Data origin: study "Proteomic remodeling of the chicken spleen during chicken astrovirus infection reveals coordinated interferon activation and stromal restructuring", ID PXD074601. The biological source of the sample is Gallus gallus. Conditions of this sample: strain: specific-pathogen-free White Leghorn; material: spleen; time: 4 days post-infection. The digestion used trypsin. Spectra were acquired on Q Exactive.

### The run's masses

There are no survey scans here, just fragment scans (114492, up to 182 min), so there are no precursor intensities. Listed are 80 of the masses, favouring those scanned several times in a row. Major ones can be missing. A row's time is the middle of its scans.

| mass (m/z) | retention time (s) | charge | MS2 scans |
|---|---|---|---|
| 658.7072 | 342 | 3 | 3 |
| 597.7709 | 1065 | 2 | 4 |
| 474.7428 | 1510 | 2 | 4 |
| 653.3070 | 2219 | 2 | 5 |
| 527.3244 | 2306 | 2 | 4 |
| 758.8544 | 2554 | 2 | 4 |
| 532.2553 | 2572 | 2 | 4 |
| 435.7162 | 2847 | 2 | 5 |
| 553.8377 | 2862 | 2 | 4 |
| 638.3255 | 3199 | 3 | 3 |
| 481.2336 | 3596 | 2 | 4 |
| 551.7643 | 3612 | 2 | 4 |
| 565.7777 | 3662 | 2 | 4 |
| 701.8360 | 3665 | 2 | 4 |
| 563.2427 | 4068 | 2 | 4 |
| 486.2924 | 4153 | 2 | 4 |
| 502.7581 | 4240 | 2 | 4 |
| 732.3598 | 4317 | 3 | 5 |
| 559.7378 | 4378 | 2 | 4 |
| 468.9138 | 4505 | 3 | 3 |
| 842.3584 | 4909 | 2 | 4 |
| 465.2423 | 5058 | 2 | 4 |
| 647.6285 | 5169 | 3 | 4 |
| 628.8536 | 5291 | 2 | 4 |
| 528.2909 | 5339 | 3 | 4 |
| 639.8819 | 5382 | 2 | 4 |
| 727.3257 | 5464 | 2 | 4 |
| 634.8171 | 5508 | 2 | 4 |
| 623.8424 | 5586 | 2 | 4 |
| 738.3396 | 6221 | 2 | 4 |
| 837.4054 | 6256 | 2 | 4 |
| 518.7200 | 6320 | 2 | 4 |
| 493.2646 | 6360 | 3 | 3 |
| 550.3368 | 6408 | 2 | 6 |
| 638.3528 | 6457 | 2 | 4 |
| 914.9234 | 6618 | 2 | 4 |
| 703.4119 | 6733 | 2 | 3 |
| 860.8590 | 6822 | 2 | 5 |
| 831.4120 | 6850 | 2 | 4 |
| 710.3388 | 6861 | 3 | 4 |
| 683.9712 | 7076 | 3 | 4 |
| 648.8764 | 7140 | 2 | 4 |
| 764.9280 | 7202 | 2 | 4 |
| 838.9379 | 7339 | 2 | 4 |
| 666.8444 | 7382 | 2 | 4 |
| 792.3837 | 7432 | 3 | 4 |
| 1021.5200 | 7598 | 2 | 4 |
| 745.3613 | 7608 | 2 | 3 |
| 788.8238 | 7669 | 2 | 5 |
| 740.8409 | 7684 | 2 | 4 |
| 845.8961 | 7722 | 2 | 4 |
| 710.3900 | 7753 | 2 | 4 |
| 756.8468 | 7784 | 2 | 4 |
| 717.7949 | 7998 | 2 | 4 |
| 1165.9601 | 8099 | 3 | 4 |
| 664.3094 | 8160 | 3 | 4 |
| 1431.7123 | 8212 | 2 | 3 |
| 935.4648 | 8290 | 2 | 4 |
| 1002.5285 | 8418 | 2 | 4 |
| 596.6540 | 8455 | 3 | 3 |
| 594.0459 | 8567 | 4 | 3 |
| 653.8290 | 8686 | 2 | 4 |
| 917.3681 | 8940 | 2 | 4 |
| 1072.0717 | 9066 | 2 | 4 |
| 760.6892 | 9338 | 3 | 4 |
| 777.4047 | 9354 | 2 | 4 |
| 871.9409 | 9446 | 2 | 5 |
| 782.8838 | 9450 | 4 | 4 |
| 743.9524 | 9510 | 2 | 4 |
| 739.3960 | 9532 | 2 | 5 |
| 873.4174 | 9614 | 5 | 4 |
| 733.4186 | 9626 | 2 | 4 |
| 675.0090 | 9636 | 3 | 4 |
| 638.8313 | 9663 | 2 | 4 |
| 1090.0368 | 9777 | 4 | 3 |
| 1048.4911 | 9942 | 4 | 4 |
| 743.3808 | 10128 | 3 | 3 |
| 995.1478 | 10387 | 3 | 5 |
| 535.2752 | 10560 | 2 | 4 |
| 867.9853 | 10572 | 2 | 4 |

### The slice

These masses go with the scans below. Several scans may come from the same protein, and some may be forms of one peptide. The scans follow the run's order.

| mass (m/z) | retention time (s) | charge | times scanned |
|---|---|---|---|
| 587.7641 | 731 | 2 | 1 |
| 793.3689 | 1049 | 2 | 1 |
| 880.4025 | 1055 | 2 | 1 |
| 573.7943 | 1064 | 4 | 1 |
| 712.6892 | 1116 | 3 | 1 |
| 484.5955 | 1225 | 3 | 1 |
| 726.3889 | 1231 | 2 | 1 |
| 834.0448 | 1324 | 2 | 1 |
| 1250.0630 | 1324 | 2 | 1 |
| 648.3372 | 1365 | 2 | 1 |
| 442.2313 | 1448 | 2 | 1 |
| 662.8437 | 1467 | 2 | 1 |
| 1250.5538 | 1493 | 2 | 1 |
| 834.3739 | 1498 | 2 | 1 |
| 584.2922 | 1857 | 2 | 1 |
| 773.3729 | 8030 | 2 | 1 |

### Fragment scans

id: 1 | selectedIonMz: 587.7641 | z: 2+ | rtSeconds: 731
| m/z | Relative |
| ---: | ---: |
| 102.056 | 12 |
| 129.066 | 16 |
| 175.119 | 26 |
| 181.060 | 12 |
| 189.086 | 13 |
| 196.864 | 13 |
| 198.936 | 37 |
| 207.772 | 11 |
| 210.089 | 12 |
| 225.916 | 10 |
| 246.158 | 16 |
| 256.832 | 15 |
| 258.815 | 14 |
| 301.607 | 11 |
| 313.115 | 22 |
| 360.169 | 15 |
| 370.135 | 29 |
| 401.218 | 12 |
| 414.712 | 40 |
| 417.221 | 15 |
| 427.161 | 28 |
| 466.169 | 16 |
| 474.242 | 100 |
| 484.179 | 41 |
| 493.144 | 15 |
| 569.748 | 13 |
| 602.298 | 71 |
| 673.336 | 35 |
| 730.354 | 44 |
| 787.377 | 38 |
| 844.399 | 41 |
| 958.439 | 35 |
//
Annotation:
ion	m/z
y1	175.119
y2	246.158
y5	417.221
y6	474.242
y7	602.298
y8	673.336
y9	730.354
y10	787.377
y11	844.399
y13	958.439
b4-H2O	313.115
b5-H2O	370.135
b6-H2O	427.161
b7-H2O	484.179
a1	102.056
a2	189.086
int(GA)	129.066
Proposed peptides:
1. ESGGGGGAQGGGGAR, 99%

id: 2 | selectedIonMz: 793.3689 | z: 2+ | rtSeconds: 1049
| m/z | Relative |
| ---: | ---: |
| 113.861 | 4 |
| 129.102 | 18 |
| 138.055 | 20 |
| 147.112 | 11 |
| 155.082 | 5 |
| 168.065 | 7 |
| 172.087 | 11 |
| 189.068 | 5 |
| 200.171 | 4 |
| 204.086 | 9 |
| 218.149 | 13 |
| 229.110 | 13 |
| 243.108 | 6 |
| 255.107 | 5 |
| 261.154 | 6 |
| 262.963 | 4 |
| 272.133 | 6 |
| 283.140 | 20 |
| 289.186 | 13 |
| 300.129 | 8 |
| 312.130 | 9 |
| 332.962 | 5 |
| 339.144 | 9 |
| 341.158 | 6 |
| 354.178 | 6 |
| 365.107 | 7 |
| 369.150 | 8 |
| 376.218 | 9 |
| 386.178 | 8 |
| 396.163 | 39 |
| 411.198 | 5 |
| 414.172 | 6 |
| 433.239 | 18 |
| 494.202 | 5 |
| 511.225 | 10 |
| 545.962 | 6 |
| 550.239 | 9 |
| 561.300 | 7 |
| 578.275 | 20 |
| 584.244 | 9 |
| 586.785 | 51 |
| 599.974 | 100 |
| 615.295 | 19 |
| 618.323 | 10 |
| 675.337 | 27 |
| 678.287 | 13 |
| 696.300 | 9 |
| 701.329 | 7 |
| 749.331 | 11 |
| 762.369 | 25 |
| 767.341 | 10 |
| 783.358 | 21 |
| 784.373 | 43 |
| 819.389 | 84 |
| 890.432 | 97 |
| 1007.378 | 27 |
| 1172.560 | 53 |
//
Annotation:
ion	m/z
y1	147.112
y2	218.149
y3	289.186
y4	376.218
y5	433.239
y7	561.300
y8	618.323
y9	675.337
y10	762.369
y11	819.389
y12	890.432
y15	1172.560
y15^2	586.785
y16^2	615.295
b4	243.108
b5	300.129
b7	414.172
b8	511.225
b10	696.300
b11	767.341
y1-H2O	129.102
y15-NH3^2	578.275
b6-H2O	339.144
b7-H2O	396.163
b9-H2O	550.239
b10-H2O	678.287
b11-H2O	749.331
a5	272.133
a7	386.178
int(GP)	155.082
int(PGQ)	283.140
int(PGQA)	354.178
int(PGQAG)	411.198
Proposed peptides:
1. GGAGGGGPGQAGSGGGAGSAAK, 99%

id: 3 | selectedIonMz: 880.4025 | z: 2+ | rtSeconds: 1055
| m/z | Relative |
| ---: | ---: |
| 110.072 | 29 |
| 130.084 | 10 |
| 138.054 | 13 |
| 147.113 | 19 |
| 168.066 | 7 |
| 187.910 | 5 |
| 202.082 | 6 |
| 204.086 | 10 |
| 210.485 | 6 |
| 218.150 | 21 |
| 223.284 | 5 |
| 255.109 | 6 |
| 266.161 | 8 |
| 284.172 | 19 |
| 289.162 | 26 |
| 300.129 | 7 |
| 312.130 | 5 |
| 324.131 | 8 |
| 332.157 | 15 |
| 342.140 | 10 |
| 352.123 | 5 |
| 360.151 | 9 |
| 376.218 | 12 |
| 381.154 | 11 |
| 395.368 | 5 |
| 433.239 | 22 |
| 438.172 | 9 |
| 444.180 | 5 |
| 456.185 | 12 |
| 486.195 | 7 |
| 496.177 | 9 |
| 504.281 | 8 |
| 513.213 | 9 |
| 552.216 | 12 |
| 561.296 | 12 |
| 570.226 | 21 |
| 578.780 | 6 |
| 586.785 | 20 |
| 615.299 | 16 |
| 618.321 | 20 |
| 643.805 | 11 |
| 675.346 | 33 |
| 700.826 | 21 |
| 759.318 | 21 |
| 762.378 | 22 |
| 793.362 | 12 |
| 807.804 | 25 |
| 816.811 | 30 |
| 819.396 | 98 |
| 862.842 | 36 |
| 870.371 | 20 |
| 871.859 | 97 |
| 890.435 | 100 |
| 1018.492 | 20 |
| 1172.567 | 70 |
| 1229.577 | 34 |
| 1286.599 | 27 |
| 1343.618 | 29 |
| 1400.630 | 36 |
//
Compared with scan 2, this peptide measures about 174.07 Da heavier. Recurring here: that scan's y8, y9, y10, y11, y12, y15, y15^2 and y16^2. Shifted by that mass: scan 2's b10 to 870.371 (b12 here).
Annotation:
ion	m/z
y1	147.113
y2	218.150
y4	376.218
y5	433.239
y6	504.281
y7	561.296
y8	618.321
y9	675.346
y10	762.378
y11	819.396
y12	890.435
y13	1018.492
y15	1172.567
y15^2	586.785
y16	1229.577
y16^2	615.299
y17	1286.599
y17^2	643.805
y18	1343.618
y19	1400.630
y19^2	700.826
y22^2	793.362
b5	360.151
b12	870.371
y1-NH3	130.084
b5-H2O	342.140
b7-H2O	456.185
b8-H2O	513.213
b9-H2O	570.226
a5	332.157
int(SGG)	202.082
Proposed peptides:
1. SSGGAGGGGPGQAGSGGGAGSAAK, 99%

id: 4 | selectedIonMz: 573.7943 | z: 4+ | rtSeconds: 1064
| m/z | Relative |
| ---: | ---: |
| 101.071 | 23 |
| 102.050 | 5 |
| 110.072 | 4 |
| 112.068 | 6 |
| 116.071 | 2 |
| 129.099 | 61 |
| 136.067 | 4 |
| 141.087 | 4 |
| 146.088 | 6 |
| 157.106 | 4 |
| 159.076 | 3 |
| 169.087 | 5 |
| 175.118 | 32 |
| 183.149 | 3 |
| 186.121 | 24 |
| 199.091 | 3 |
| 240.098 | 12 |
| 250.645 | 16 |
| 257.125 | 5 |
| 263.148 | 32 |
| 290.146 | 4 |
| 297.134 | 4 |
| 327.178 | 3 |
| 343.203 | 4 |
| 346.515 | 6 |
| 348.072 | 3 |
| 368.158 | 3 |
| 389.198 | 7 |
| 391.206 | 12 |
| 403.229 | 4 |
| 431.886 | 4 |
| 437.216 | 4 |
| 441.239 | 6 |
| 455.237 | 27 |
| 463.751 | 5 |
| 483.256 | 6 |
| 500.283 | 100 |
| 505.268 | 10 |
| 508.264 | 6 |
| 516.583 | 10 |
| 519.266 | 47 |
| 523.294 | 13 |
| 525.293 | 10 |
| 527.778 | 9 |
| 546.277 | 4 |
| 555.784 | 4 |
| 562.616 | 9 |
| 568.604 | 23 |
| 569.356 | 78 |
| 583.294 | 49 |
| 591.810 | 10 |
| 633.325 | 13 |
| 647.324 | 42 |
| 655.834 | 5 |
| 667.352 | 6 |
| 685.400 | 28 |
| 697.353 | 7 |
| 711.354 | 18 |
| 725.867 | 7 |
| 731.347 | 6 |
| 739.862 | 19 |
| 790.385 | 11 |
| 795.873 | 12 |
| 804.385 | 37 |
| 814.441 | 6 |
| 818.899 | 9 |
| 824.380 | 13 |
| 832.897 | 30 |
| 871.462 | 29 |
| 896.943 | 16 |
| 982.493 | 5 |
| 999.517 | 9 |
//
Annotation:
ion	m/z
y1	175.118
y2	290.146
y3	403.229
y4	500.283
y4^2	250.645
y6	685.400
y6^2	343.203
y7	814.441
y8	871.462
y9	999.517
b2^2	157.106
b4	525.293
b4^2	263.148
b5^2	327.178
b6^2	391.206
b7^2	455.237
b8^2	519.266
b8^3	346.515
b9^2	583.294
b9^3	389.198
b10^2	647.324
b10^3	431.886
b11^2	711.354
b12^2	739.862
b13^2	804.385
b14^2	832.897
b15^2	896.943
y4-NH3	483.256
y9-NH3	982.493
y10-NH3^2	555.784
b4-NH3	508.264
b12-NH3^2	731.347
b13-NH3^2	795.873
b14-NH3^2	824.380
int(QQ)	257.125
immonium Q	101.071
Proposed peptides:
1. RRPDQQQQQQQGEGKPIDR, 99%

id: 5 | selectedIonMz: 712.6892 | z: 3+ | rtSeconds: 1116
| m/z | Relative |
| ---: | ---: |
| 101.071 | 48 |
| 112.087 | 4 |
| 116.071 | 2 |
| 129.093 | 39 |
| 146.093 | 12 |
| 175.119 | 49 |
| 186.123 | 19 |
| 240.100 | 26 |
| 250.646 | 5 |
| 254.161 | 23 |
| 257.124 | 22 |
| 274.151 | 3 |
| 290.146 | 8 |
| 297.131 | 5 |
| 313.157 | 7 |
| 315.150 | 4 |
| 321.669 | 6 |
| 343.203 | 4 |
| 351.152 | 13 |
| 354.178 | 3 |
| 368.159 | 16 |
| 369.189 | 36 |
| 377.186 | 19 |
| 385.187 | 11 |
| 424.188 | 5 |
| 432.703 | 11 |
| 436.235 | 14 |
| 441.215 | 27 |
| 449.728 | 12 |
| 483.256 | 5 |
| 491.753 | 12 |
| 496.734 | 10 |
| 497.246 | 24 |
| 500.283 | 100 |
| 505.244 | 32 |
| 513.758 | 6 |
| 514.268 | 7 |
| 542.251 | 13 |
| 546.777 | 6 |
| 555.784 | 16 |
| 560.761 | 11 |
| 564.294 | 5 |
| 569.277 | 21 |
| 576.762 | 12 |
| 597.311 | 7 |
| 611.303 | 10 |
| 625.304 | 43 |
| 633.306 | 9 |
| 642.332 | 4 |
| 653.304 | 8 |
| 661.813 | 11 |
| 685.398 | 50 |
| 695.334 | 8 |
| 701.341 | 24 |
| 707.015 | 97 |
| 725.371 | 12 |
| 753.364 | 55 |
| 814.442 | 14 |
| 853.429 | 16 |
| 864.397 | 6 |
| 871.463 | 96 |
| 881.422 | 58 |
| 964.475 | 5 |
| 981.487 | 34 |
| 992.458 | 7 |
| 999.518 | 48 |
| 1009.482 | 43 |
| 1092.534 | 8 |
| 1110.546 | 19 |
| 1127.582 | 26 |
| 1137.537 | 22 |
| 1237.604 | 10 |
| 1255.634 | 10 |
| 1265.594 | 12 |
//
Against scan 4, this peptide measures about 156.10 Da lighter. Recurring here: scan 4's y2, y4, y4^2, y6, y6^2, y7, y8 and y9. Shifted by that mass, divided by the ion's charge: scan 4's b4 to 369.189 (b3 here), b6^2 to 313.157 (b5^2 here), b7^2 to 377.186 (b6^2 here), b8^2 to 441.215 (b7^2 here), b9^2 to 505.244 (b8^2 here).
Annotation:
ion	m/z
y1	175.119
y2	290.146
y4	500.283
y4^2	250.646
y6	685.398
y6^2	343.203
y7	814.442
y8	871.463
y8^2	436.235
y9	999.518
y10	1127.582
y10^2	564.294
y11	1255.634
b2	254.161
b3	369.189
b4	497.246
b5	625.304
b5^2	313.157
b6	753.364
b6^2	377.186
b7	881.422
b7^2	441.215
b8	1009.482
b8^2	505.244
b9	1137.537
b9^2	569.277
b10	1265.594
b10^2	633.306
b11^2	661.813
y4-NH3	483.256
y9-NH3^2	491.753
y10-NH3	1110.546
y10-NH3^2	555.784
b7-NH3	864.397
b7-NH3^2	432.703
b8-NH3	992.458
b8-NH3^2	496.734
b9-NH3^2	560.761
b11-NH3^2	653.304
a5	597.311
a6	725.371
a7	853.429
a8	981.487
a10	1237.604
prec-NH3^3	707.015
int(GK)	186.123
int(QQ)	257.124
immonium Q	101.071
immonium R-NH3	112.087
Proposed peptides:
1. RPDQQQQQQQGEGKPIDR, 99%

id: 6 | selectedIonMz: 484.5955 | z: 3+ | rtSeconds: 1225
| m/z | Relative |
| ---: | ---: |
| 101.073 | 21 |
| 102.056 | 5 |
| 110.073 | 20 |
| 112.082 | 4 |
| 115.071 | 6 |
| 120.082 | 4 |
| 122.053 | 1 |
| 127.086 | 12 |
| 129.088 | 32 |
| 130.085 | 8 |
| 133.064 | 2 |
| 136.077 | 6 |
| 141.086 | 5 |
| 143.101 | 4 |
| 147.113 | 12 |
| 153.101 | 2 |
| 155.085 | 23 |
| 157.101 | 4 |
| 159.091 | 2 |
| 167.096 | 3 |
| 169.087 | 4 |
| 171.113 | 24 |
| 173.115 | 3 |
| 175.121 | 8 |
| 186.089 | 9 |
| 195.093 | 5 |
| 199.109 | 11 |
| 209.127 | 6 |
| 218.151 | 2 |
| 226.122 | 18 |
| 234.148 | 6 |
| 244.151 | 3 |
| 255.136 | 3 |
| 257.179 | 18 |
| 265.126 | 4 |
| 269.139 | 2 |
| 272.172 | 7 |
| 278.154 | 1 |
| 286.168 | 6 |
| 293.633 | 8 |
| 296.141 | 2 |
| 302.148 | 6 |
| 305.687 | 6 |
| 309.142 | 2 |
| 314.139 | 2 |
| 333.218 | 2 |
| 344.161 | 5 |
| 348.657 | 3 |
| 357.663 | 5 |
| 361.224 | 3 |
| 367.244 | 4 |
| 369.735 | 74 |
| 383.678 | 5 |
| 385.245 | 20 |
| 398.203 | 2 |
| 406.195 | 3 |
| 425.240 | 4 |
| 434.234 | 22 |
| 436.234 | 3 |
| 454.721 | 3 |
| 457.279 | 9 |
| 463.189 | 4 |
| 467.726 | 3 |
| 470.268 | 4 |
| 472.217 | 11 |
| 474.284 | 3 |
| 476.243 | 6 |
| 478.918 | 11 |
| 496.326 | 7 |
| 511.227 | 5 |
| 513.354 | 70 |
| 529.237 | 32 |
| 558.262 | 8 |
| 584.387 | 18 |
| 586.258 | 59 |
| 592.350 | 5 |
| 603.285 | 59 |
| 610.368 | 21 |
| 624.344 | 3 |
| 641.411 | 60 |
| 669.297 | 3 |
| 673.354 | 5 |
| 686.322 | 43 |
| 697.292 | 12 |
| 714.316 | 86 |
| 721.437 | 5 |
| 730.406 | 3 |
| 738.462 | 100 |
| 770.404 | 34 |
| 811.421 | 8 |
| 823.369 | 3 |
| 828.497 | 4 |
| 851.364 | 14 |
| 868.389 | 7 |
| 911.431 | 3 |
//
Annotation:
ion	m/z
y1	147.113
y4	513.354
y4^2	257.179
y5	584.387
y6	641.411
y7	738.462
y7^2	369.735
b4	472.217
b5	529.237
b6	586.258
b6^2	293.633
b7	714.316
b7^2	357.663
b9	868.389
y1-NH3	130.085
y4-NH3	496.326
y7-NH3	721.437
y7-NH3^2	361.224
b5-H2O	511.227
b7-NH3	697.292
b7-H2O^2	348.657
b9-NH3	851.364
a6	558.262
a7	686.322
prec-NH3^3	478.918
int(GQ)	186.089
int(PLR)	367.244
immonium E	102.056
Proposed peptides:
1. REEGGGQPGAPLRK, 99%

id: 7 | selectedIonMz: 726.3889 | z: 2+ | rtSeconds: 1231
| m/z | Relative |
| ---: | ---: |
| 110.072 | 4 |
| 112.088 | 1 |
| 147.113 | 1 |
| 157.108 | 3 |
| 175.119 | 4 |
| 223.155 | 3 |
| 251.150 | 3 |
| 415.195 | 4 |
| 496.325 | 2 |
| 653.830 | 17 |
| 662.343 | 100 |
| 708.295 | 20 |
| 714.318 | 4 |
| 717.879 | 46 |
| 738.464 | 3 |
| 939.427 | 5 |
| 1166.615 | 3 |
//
Same neutral mass as scan 6, at another charge and at about the same time. Recurring here: that scan's b7, y1 and y7.
Annotation:
ion	m/z
y1	147.113
y7	738.464
b3	415.195
b7	714.318
b10	939.427
y4-NH3	496.325
prec-NH3^2	717.879
immonium R-NH3	112.088
Proposed peptides:
1. REEGGGQPGAPLRK, 90%

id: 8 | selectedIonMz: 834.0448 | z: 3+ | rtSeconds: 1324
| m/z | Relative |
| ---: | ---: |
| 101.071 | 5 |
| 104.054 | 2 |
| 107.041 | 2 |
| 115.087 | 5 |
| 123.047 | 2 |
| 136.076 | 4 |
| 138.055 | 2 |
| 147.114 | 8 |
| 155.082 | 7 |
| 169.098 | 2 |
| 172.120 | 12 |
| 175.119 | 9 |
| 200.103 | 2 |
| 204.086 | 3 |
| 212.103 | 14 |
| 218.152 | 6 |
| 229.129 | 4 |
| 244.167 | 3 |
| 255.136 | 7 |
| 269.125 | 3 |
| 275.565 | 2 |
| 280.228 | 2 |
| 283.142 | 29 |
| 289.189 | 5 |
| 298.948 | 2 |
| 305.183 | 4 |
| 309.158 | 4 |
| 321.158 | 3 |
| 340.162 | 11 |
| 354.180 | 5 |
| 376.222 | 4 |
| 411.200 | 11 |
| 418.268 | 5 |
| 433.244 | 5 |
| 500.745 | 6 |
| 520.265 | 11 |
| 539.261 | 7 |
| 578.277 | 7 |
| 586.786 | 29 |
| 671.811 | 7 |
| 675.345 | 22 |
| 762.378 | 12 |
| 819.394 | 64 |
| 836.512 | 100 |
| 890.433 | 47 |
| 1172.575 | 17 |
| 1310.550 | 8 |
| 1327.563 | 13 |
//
Annotation:
ion	m/z
y1	147.114
y2	218.152
y3	289.189
y4	376.222
y5	433.244
y9	675.345
y10	762.378
y11	819.394
y12	890.433
y15	1172.575
y15^2	586.786
b3	212.103
b4	283.142
b5	340.162
b6	411.200
b7	539.261
b18	1327.563
y13-H2O^2	500.745
y15-NH3^2	578.277
b18-NH3	1310.550
int(GP)	155.082
int(PA)	169.098
int(AQ)	200.103
int(GGGP)	269.125
int(PGQA)	354.180
immonium Q	101.071
Proposed peptides:
1. GGPAGAQSNSSGGAGGGGPGQAGSGGGAGSAAK selected as M+1, 90%

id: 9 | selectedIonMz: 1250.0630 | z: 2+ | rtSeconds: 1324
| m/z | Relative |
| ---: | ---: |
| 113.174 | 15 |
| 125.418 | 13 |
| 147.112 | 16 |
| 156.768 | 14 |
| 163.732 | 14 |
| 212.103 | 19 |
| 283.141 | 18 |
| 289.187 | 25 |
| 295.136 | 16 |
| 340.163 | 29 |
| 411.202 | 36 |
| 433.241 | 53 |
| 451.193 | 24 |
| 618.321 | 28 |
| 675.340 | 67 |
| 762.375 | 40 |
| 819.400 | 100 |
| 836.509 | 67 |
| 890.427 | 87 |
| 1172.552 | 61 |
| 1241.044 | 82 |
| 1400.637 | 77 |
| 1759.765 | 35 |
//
Relative to scan 3, this peptide measures about 739.32 Da heavier. Recurring here: that scan's y5, y8, y9, y10, y11, y12, y15 and y19.
Annotation:
ion	m/z
y1	147.112
y3	289.187
y5	433.241
y8	618.321
y9	675.340
y10	762.375
y11	819.400
y12	890.427
y15	1172.552
y19	1400.637
y24	1759.765
b3	212.103
b4	283.141
b5	340.163
b6	411.202
prec-H2O^2	1241.044
Proposed peptides:
1. GGPAGAQSNSSGGAGGGGPGQAGSGGGAGSAAK, 90%

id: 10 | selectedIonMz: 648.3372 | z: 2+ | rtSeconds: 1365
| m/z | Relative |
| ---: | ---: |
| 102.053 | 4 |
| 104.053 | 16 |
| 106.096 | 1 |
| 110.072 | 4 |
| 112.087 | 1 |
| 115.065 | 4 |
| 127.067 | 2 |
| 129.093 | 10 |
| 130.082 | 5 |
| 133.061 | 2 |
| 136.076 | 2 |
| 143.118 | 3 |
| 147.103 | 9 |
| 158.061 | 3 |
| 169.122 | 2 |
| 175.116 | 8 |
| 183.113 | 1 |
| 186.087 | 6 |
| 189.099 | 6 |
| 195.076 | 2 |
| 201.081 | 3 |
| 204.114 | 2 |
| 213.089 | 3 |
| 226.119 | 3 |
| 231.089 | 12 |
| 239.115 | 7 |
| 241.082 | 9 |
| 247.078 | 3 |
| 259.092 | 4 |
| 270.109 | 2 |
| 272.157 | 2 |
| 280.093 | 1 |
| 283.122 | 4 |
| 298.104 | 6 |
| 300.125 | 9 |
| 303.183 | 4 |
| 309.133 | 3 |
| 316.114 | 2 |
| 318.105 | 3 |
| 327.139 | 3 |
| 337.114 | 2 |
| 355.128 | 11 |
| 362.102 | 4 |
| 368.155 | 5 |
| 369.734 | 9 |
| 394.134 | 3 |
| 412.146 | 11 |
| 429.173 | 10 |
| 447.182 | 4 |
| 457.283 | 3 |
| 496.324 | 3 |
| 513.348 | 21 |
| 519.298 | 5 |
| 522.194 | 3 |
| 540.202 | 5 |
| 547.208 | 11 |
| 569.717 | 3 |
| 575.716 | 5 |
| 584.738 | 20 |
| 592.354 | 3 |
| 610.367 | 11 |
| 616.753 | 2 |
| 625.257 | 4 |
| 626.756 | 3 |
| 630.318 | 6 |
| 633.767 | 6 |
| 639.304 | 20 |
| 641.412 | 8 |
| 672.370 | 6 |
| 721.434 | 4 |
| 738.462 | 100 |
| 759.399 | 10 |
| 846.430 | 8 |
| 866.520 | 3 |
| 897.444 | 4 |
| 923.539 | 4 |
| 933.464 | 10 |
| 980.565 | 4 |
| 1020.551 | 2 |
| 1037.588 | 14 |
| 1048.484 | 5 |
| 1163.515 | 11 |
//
Relative to scan 6, the neutral mass is about 156.10 Da lighter. Shared peaks include that scan's y4, y6, y7 and y7^2. Moved by the same mass: that scan's b4 to 316.114 (b3 here).
Annotation:
ion	m/z
y4	513.348
y6	641.412
y7	738.462
y7^2	369.734
y8	866.520
y9	923.539
y10	980.565
y11	1037.588
y11^2	519.298
b2	259.092
b3	316.114
y4-NH3	496.324
y7-NH3	721.434
y11-NH3	1020.551
b2-H2O	241.082
b3-H2O	298.104
b4-H2O	355.128
b5-H2O	412.146
b6-H2O	540.202
a1	102.053
int(GQ)	186.087
int(QP)	226.119
int(PGAPLR)	592.354
immonium R-NH3	112.087
Proposed peptides:
1. EEGGGQPGAPLRK, 99%

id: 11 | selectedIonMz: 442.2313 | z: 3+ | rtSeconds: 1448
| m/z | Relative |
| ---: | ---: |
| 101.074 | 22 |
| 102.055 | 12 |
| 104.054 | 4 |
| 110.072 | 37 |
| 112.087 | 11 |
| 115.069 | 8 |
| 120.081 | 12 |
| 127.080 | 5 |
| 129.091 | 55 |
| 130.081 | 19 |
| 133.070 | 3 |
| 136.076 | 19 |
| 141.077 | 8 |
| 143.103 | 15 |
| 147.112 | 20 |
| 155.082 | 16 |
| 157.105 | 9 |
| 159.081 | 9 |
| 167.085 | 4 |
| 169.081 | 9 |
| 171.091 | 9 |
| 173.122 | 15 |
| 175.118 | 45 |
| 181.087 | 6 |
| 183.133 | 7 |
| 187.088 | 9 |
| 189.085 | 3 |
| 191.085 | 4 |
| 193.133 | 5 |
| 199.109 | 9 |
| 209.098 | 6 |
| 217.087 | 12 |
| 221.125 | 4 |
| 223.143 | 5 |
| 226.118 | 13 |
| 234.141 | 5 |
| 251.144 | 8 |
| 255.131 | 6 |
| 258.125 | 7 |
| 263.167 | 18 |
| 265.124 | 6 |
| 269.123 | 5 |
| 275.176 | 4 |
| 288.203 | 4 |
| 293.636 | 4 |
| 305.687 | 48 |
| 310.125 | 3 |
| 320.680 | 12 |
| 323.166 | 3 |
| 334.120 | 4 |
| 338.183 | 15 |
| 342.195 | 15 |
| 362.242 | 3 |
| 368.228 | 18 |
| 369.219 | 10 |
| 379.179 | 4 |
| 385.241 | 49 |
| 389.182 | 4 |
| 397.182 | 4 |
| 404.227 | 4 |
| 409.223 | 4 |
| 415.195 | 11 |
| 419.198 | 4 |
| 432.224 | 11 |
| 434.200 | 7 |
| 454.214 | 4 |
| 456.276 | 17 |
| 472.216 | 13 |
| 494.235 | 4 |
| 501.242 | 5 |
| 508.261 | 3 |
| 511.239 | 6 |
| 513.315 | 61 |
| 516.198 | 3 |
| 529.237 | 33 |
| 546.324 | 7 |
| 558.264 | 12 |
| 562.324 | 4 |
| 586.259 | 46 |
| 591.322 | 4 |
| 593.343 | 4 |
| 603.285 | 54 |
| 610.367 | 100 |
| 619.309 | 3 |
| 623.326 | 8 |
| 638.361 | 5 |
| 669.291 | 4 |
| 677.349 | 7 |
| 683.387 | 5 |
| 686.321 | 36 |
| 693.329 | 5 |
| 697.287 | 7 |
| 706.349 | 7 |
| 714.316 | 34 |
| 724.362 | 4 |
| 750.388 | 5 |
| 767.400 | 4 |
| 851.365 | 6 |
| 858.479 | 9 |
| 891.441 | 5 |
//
Annotation:
ion	m/z
y1	175.118
y2	288.203
y3^2	193.133
y5	513.315
y6	610.367
y6^2	305.687
b3	415.195
b4	472.216
b5	529.237
b5^2	265.124
b6	586.259
b6^2	293.636
b7	714.316
y3-NH3	368.228
y6-NH3	593.343
b2-NH3	269.123
b3-H2O	397.182
b7-NH3	697.287
b9-NH3	851.365
a5	501.242
a6	558.264
a7	686.321
int(PGA)	226.118
immonium E	102.055
immonium R-NH3	112.087
Proposed peptides:
1. REEGGGQPGAPLR selected as M+1, 99%

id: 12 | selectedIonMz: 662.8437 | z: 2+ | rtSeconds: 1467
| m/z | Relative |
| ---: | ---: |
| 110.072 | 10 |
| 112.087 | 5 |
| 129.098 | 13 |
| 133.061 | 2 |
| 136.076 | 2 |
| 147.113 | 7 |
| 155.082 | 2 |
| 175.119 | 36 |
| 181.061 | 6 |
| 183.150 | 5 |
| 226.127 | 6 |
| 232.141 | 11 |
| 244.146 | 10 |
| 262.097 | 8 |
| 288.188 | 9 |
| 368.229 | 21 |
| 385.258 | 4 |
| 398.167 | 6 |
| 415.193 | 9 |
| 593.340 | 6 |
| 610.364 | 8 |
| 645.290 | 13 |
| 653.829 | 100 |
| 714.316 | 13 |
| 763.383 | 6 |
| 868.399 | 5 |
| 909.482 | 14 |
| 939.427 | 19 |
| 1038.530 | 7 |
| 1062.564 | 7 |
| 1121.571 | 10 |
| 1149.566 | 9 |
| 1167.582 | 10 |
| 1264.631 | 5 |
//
Annotation:
ion	m/z
y1	175.119
y3	385.258
y6	610.364
y10	909.482
y11	1038.530
y12	1167.582
b3	415.193
b7	714.316
b9	868.399
b10	939.427
b12	1149.566
y3-NH3	368.229
y6-NH3	593.340
b3-NH3	398.167
a12	1121.571
prec-NH3^2	653.829
int(PG)	155.082
immonium R-NH3	112.087
Proposed peptides:
1. REEGGGQPGAPLR selected as M+1, 99%

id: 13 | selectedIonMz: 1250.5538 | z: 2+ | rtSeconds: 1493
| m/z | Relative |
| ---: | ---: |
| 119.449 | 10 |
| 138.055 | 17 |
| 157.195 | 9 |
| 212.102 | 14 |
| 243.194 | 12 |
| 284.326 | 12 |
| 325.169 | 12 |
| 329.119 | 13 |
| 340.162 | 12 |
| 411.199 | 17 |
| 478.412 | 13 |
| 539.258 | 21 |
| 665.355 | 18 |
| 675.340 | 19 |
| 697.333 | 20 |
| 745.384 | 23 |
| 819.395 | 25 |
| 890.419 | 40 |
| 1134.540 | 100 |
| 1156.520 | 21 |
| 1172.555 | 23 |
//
Compared with scan 9, this peptide measures about 0.98 Da heavier. The peaks in common include that scan's b3, b5, b6, y9, y11, y12 and y15.
Annotation:
ion	m/z
y9	675.340
y11	819.395
y12	890.419
y15	1172.555
b3	212.102
b5	340.162
b6	411.199
b7	539.258
Proposed peptides:
1. GGPAGAQSN[Deamidated]SSGGAGGGGPGQAGSGGGAGSAAK, 80%

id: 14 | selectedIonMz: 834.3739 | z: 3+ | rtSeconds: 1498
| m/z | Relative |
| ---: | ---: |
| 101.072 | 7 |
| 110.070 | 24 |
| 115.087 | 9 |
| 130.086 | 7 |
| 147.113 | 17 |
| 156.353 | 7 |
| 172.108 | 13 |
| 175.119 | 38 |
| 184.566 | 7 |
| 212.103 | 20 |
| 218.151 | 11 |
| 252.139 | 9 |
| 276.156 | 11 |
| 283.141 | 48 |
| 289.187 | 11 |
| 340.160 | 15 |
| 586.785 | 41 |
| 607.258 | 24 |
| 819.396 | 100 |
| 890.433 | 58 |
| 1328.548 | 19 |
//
Annotation:
ion	m/z
y1	147.113
y2	218.151
y3	289.187
y11	819.396
y12	890.433
y15^2	586.785
b3	212.103
b4	283.141
b5	340.160
b18	1328.548
y1-NH3	130.086
immonium Q	101.072
Proposed peptides:
1. GGPAGAQSN[Deamidated]SSGGAGGGGPGQAGSGGGAGSAAK selected as M+1, 70%
2. GGPAGAQ[Deamidated]SNSSGGAGGGGPGQAGSGGGAGSAAK selected as M+1, 15%

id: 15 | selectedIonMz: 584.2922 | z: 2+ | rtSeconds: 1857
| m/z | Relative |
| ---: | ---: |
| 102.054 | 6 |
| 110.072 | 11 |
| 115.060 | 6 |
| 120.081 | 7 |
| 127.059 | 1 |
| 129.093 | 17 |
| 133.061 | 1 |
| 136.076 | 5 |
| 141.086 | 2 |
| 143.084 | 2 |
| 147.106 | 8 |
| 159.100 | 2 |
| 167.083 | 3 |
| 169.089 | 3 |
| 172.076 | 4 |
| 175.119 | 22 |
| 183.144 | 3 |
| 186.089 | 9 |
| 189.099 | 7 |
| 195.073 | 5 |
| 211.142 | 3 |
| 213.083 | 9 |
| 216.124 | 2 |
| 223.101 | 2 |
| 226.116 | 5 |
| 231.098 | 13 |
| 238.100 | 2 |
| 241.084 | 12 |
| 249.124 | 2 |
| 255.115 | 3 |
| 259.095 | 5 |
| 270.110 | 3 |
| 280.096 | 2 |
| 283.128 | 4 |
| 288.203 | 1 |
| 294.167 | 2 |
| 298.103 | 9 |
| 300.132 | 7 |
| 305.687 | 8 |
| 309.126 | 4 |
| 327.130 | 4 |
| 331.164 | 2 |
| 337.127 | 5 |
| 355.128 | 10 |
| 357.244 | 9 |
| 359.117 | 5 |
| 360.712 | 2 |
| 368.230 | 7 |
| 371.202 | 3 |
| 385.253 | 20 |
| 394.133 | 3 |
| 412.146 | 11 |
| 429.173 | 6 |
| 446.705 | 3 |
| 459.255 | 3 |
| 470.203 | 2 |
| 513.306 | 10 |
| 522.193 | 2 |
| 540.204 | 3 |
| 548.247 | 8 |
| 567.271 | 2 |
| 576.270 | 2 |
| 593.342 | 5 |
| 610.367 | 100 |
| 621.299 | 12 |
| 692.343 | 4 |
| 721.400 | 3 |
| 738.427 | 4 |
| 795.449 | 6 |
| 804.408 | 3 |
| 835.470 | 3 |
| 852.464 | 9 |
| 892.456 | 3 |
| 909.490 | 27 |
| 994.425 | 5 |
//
Compared with scan 10, this peptide measures about 128.09 Da lighter. Shared peaks include that scan's b2. Moved by the same mass, divided by the ion's charge: scan 10's y4 to 385.253 (y3 here), y7 to 610.367 (y6 here), y7^2 to 305.687 (y6^2 here), y8 to 738.427 (y7 here), y9 to 795.449 (y8 here).
Annotation:
ion	m/z
y1	175.119
y2	288.203
y3	385.253
y6	610.367
y6^2	305.687
y7	738.427
y8	795.449
y9	852.464
y10	909.490
b2	259.095
y3-NH3	368.230
y6-NH3	593.342
y7-NH3	721.400
y10-NH3	892.456
b2-H2O	241.084
b3-H2O	298.103
b4-H2O	355.128
b5-H2O	412.146
b6-H2O	540.204
a1	102.054
a2	231.098
int(GQ)	186.089
int(GGGQ)	300.132
Proposed peptides:
1. EEGGGQPGAPLR, 99%

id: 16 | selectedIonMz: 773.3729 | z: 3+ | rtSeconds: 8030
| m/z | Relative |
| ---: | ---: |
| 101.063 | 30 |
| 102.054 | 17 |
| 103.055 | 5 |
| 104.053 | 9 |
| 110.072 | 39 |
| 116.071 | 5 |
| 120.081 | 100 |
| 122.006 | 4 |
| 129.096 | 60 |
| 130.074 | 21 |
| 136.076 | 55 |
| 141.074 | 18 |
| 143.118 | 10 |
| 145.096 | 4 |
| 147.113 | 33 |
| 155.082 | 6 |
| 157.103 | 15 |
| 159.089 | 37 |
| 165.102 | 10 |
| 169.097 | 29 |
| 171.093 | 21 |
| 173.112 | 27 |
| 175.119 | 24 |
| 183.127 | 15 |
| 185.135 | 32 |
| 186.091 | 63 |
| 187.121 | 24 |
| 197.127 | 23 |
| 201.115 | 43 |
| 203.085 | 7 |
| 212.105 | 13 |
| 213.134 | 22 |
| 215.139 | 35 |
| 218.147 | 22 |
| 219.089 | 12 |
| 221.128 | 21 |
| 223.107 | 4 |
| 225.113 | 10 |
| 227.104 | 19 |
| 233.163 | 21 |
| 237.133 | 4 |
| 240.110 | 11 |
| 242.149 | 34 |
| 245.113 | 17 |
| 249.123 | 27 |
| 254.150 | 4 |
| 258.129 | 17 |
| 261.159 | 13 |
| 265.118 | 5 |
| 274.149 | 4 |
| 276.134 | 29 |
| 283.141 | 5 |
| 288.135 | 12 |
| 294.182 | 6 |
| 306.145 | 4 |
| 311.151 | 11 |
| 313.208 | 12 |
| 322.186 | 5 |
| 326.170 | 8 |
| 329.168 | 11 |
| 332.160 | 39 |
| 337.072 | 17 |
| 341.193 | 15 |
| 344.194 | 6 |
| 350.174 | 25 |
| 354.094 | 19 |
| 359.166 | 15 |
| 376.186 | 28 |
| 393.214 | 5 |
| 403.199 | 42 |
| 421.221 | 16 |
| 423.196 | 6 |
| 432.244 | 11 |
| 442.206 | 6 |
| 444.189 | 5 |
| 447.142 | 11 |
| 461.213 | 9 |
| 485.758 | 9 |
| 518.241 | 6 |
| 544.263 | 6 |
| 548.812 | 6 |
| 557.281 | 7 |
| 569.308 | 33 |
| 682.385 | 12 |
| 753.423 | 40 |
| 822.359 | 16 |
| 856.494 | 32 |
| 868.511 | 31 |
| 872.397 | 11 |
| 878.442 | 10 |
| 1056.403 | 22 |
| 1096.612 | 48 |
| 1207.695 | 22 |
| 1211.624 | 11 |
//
Annotation: nothing assigned
Proposed peptides: not identified

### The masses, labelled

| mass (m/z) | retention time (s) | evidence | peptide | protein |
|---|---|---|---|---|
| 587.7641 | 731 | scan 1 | ESGGGGGAQGGGGAR | SERBP1 |
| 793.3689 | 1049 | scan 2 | GGAGGGGPGQAGSGGGAGSAAK | SERBP1 |
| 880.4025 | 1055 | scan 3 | SSGGAGGGGPGQAGSGGGAGSAAK | SERBP1 |
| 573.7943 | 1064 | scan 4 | RRPDQQQQQQQGEGKPIDR | SERBP1 |
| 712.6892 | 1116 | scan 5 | RPDQQQQQQQGEGKPIDR | SERBP1 |
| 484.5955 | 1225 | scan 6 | REEGGGQPGAPLRK | SERBP1 |
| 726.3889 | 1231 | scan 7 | REEGGGQPGAPLRK | SERBP1 |
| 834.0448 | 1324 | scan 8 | GGPAGAQSNSSGGAGGGGPGQAGSGGGAGSAAK selected as M+1 | SERBP1 |
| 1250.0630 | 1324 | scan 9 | GGPAGAQSNSSGGAGGGGPGQAGSGGGAGSAAK | SERBP1 |
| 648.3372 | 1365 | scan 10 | EEGGGQPGAPLRK | SERBP1 |
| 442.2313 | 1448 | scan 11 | REEGGGQPGAPLR selected as M+1 | SERBP1 |
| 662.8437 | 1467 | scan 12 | REEGGGQPGAPLR selected as M+1 | SERBP1 |
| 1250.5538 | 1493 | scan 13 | GGPAGAQSN[Deamidated]SSGGAGGGGPGQAGSGGGAGSAAK (uncertain) | SERBP1, if the peptide is right |
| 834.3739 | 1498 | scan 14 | GGPAGAQSN[Deamidated]SSGGAGGGGPGQAGSGGGAGSAAK selected as M+1 (uncertain) | SERBP1 |
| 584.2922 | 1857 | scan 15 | EEGGGQPGAPLR | SERBP1 |
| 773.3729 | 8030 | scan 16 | unknown | - |

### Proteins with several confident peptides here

- Scans 1, 2, 3, 4, 5, 6, 7, 8, 9, 10, 11, 12, 14 and 15: 10 peptides of SERPINE1 mRNA binding protein 1 (SERBP1, A0A8V1A031). These scans cover residues 40-87, 113-126 and 134-152 of its 448 residues. Scan 13 may belong here too.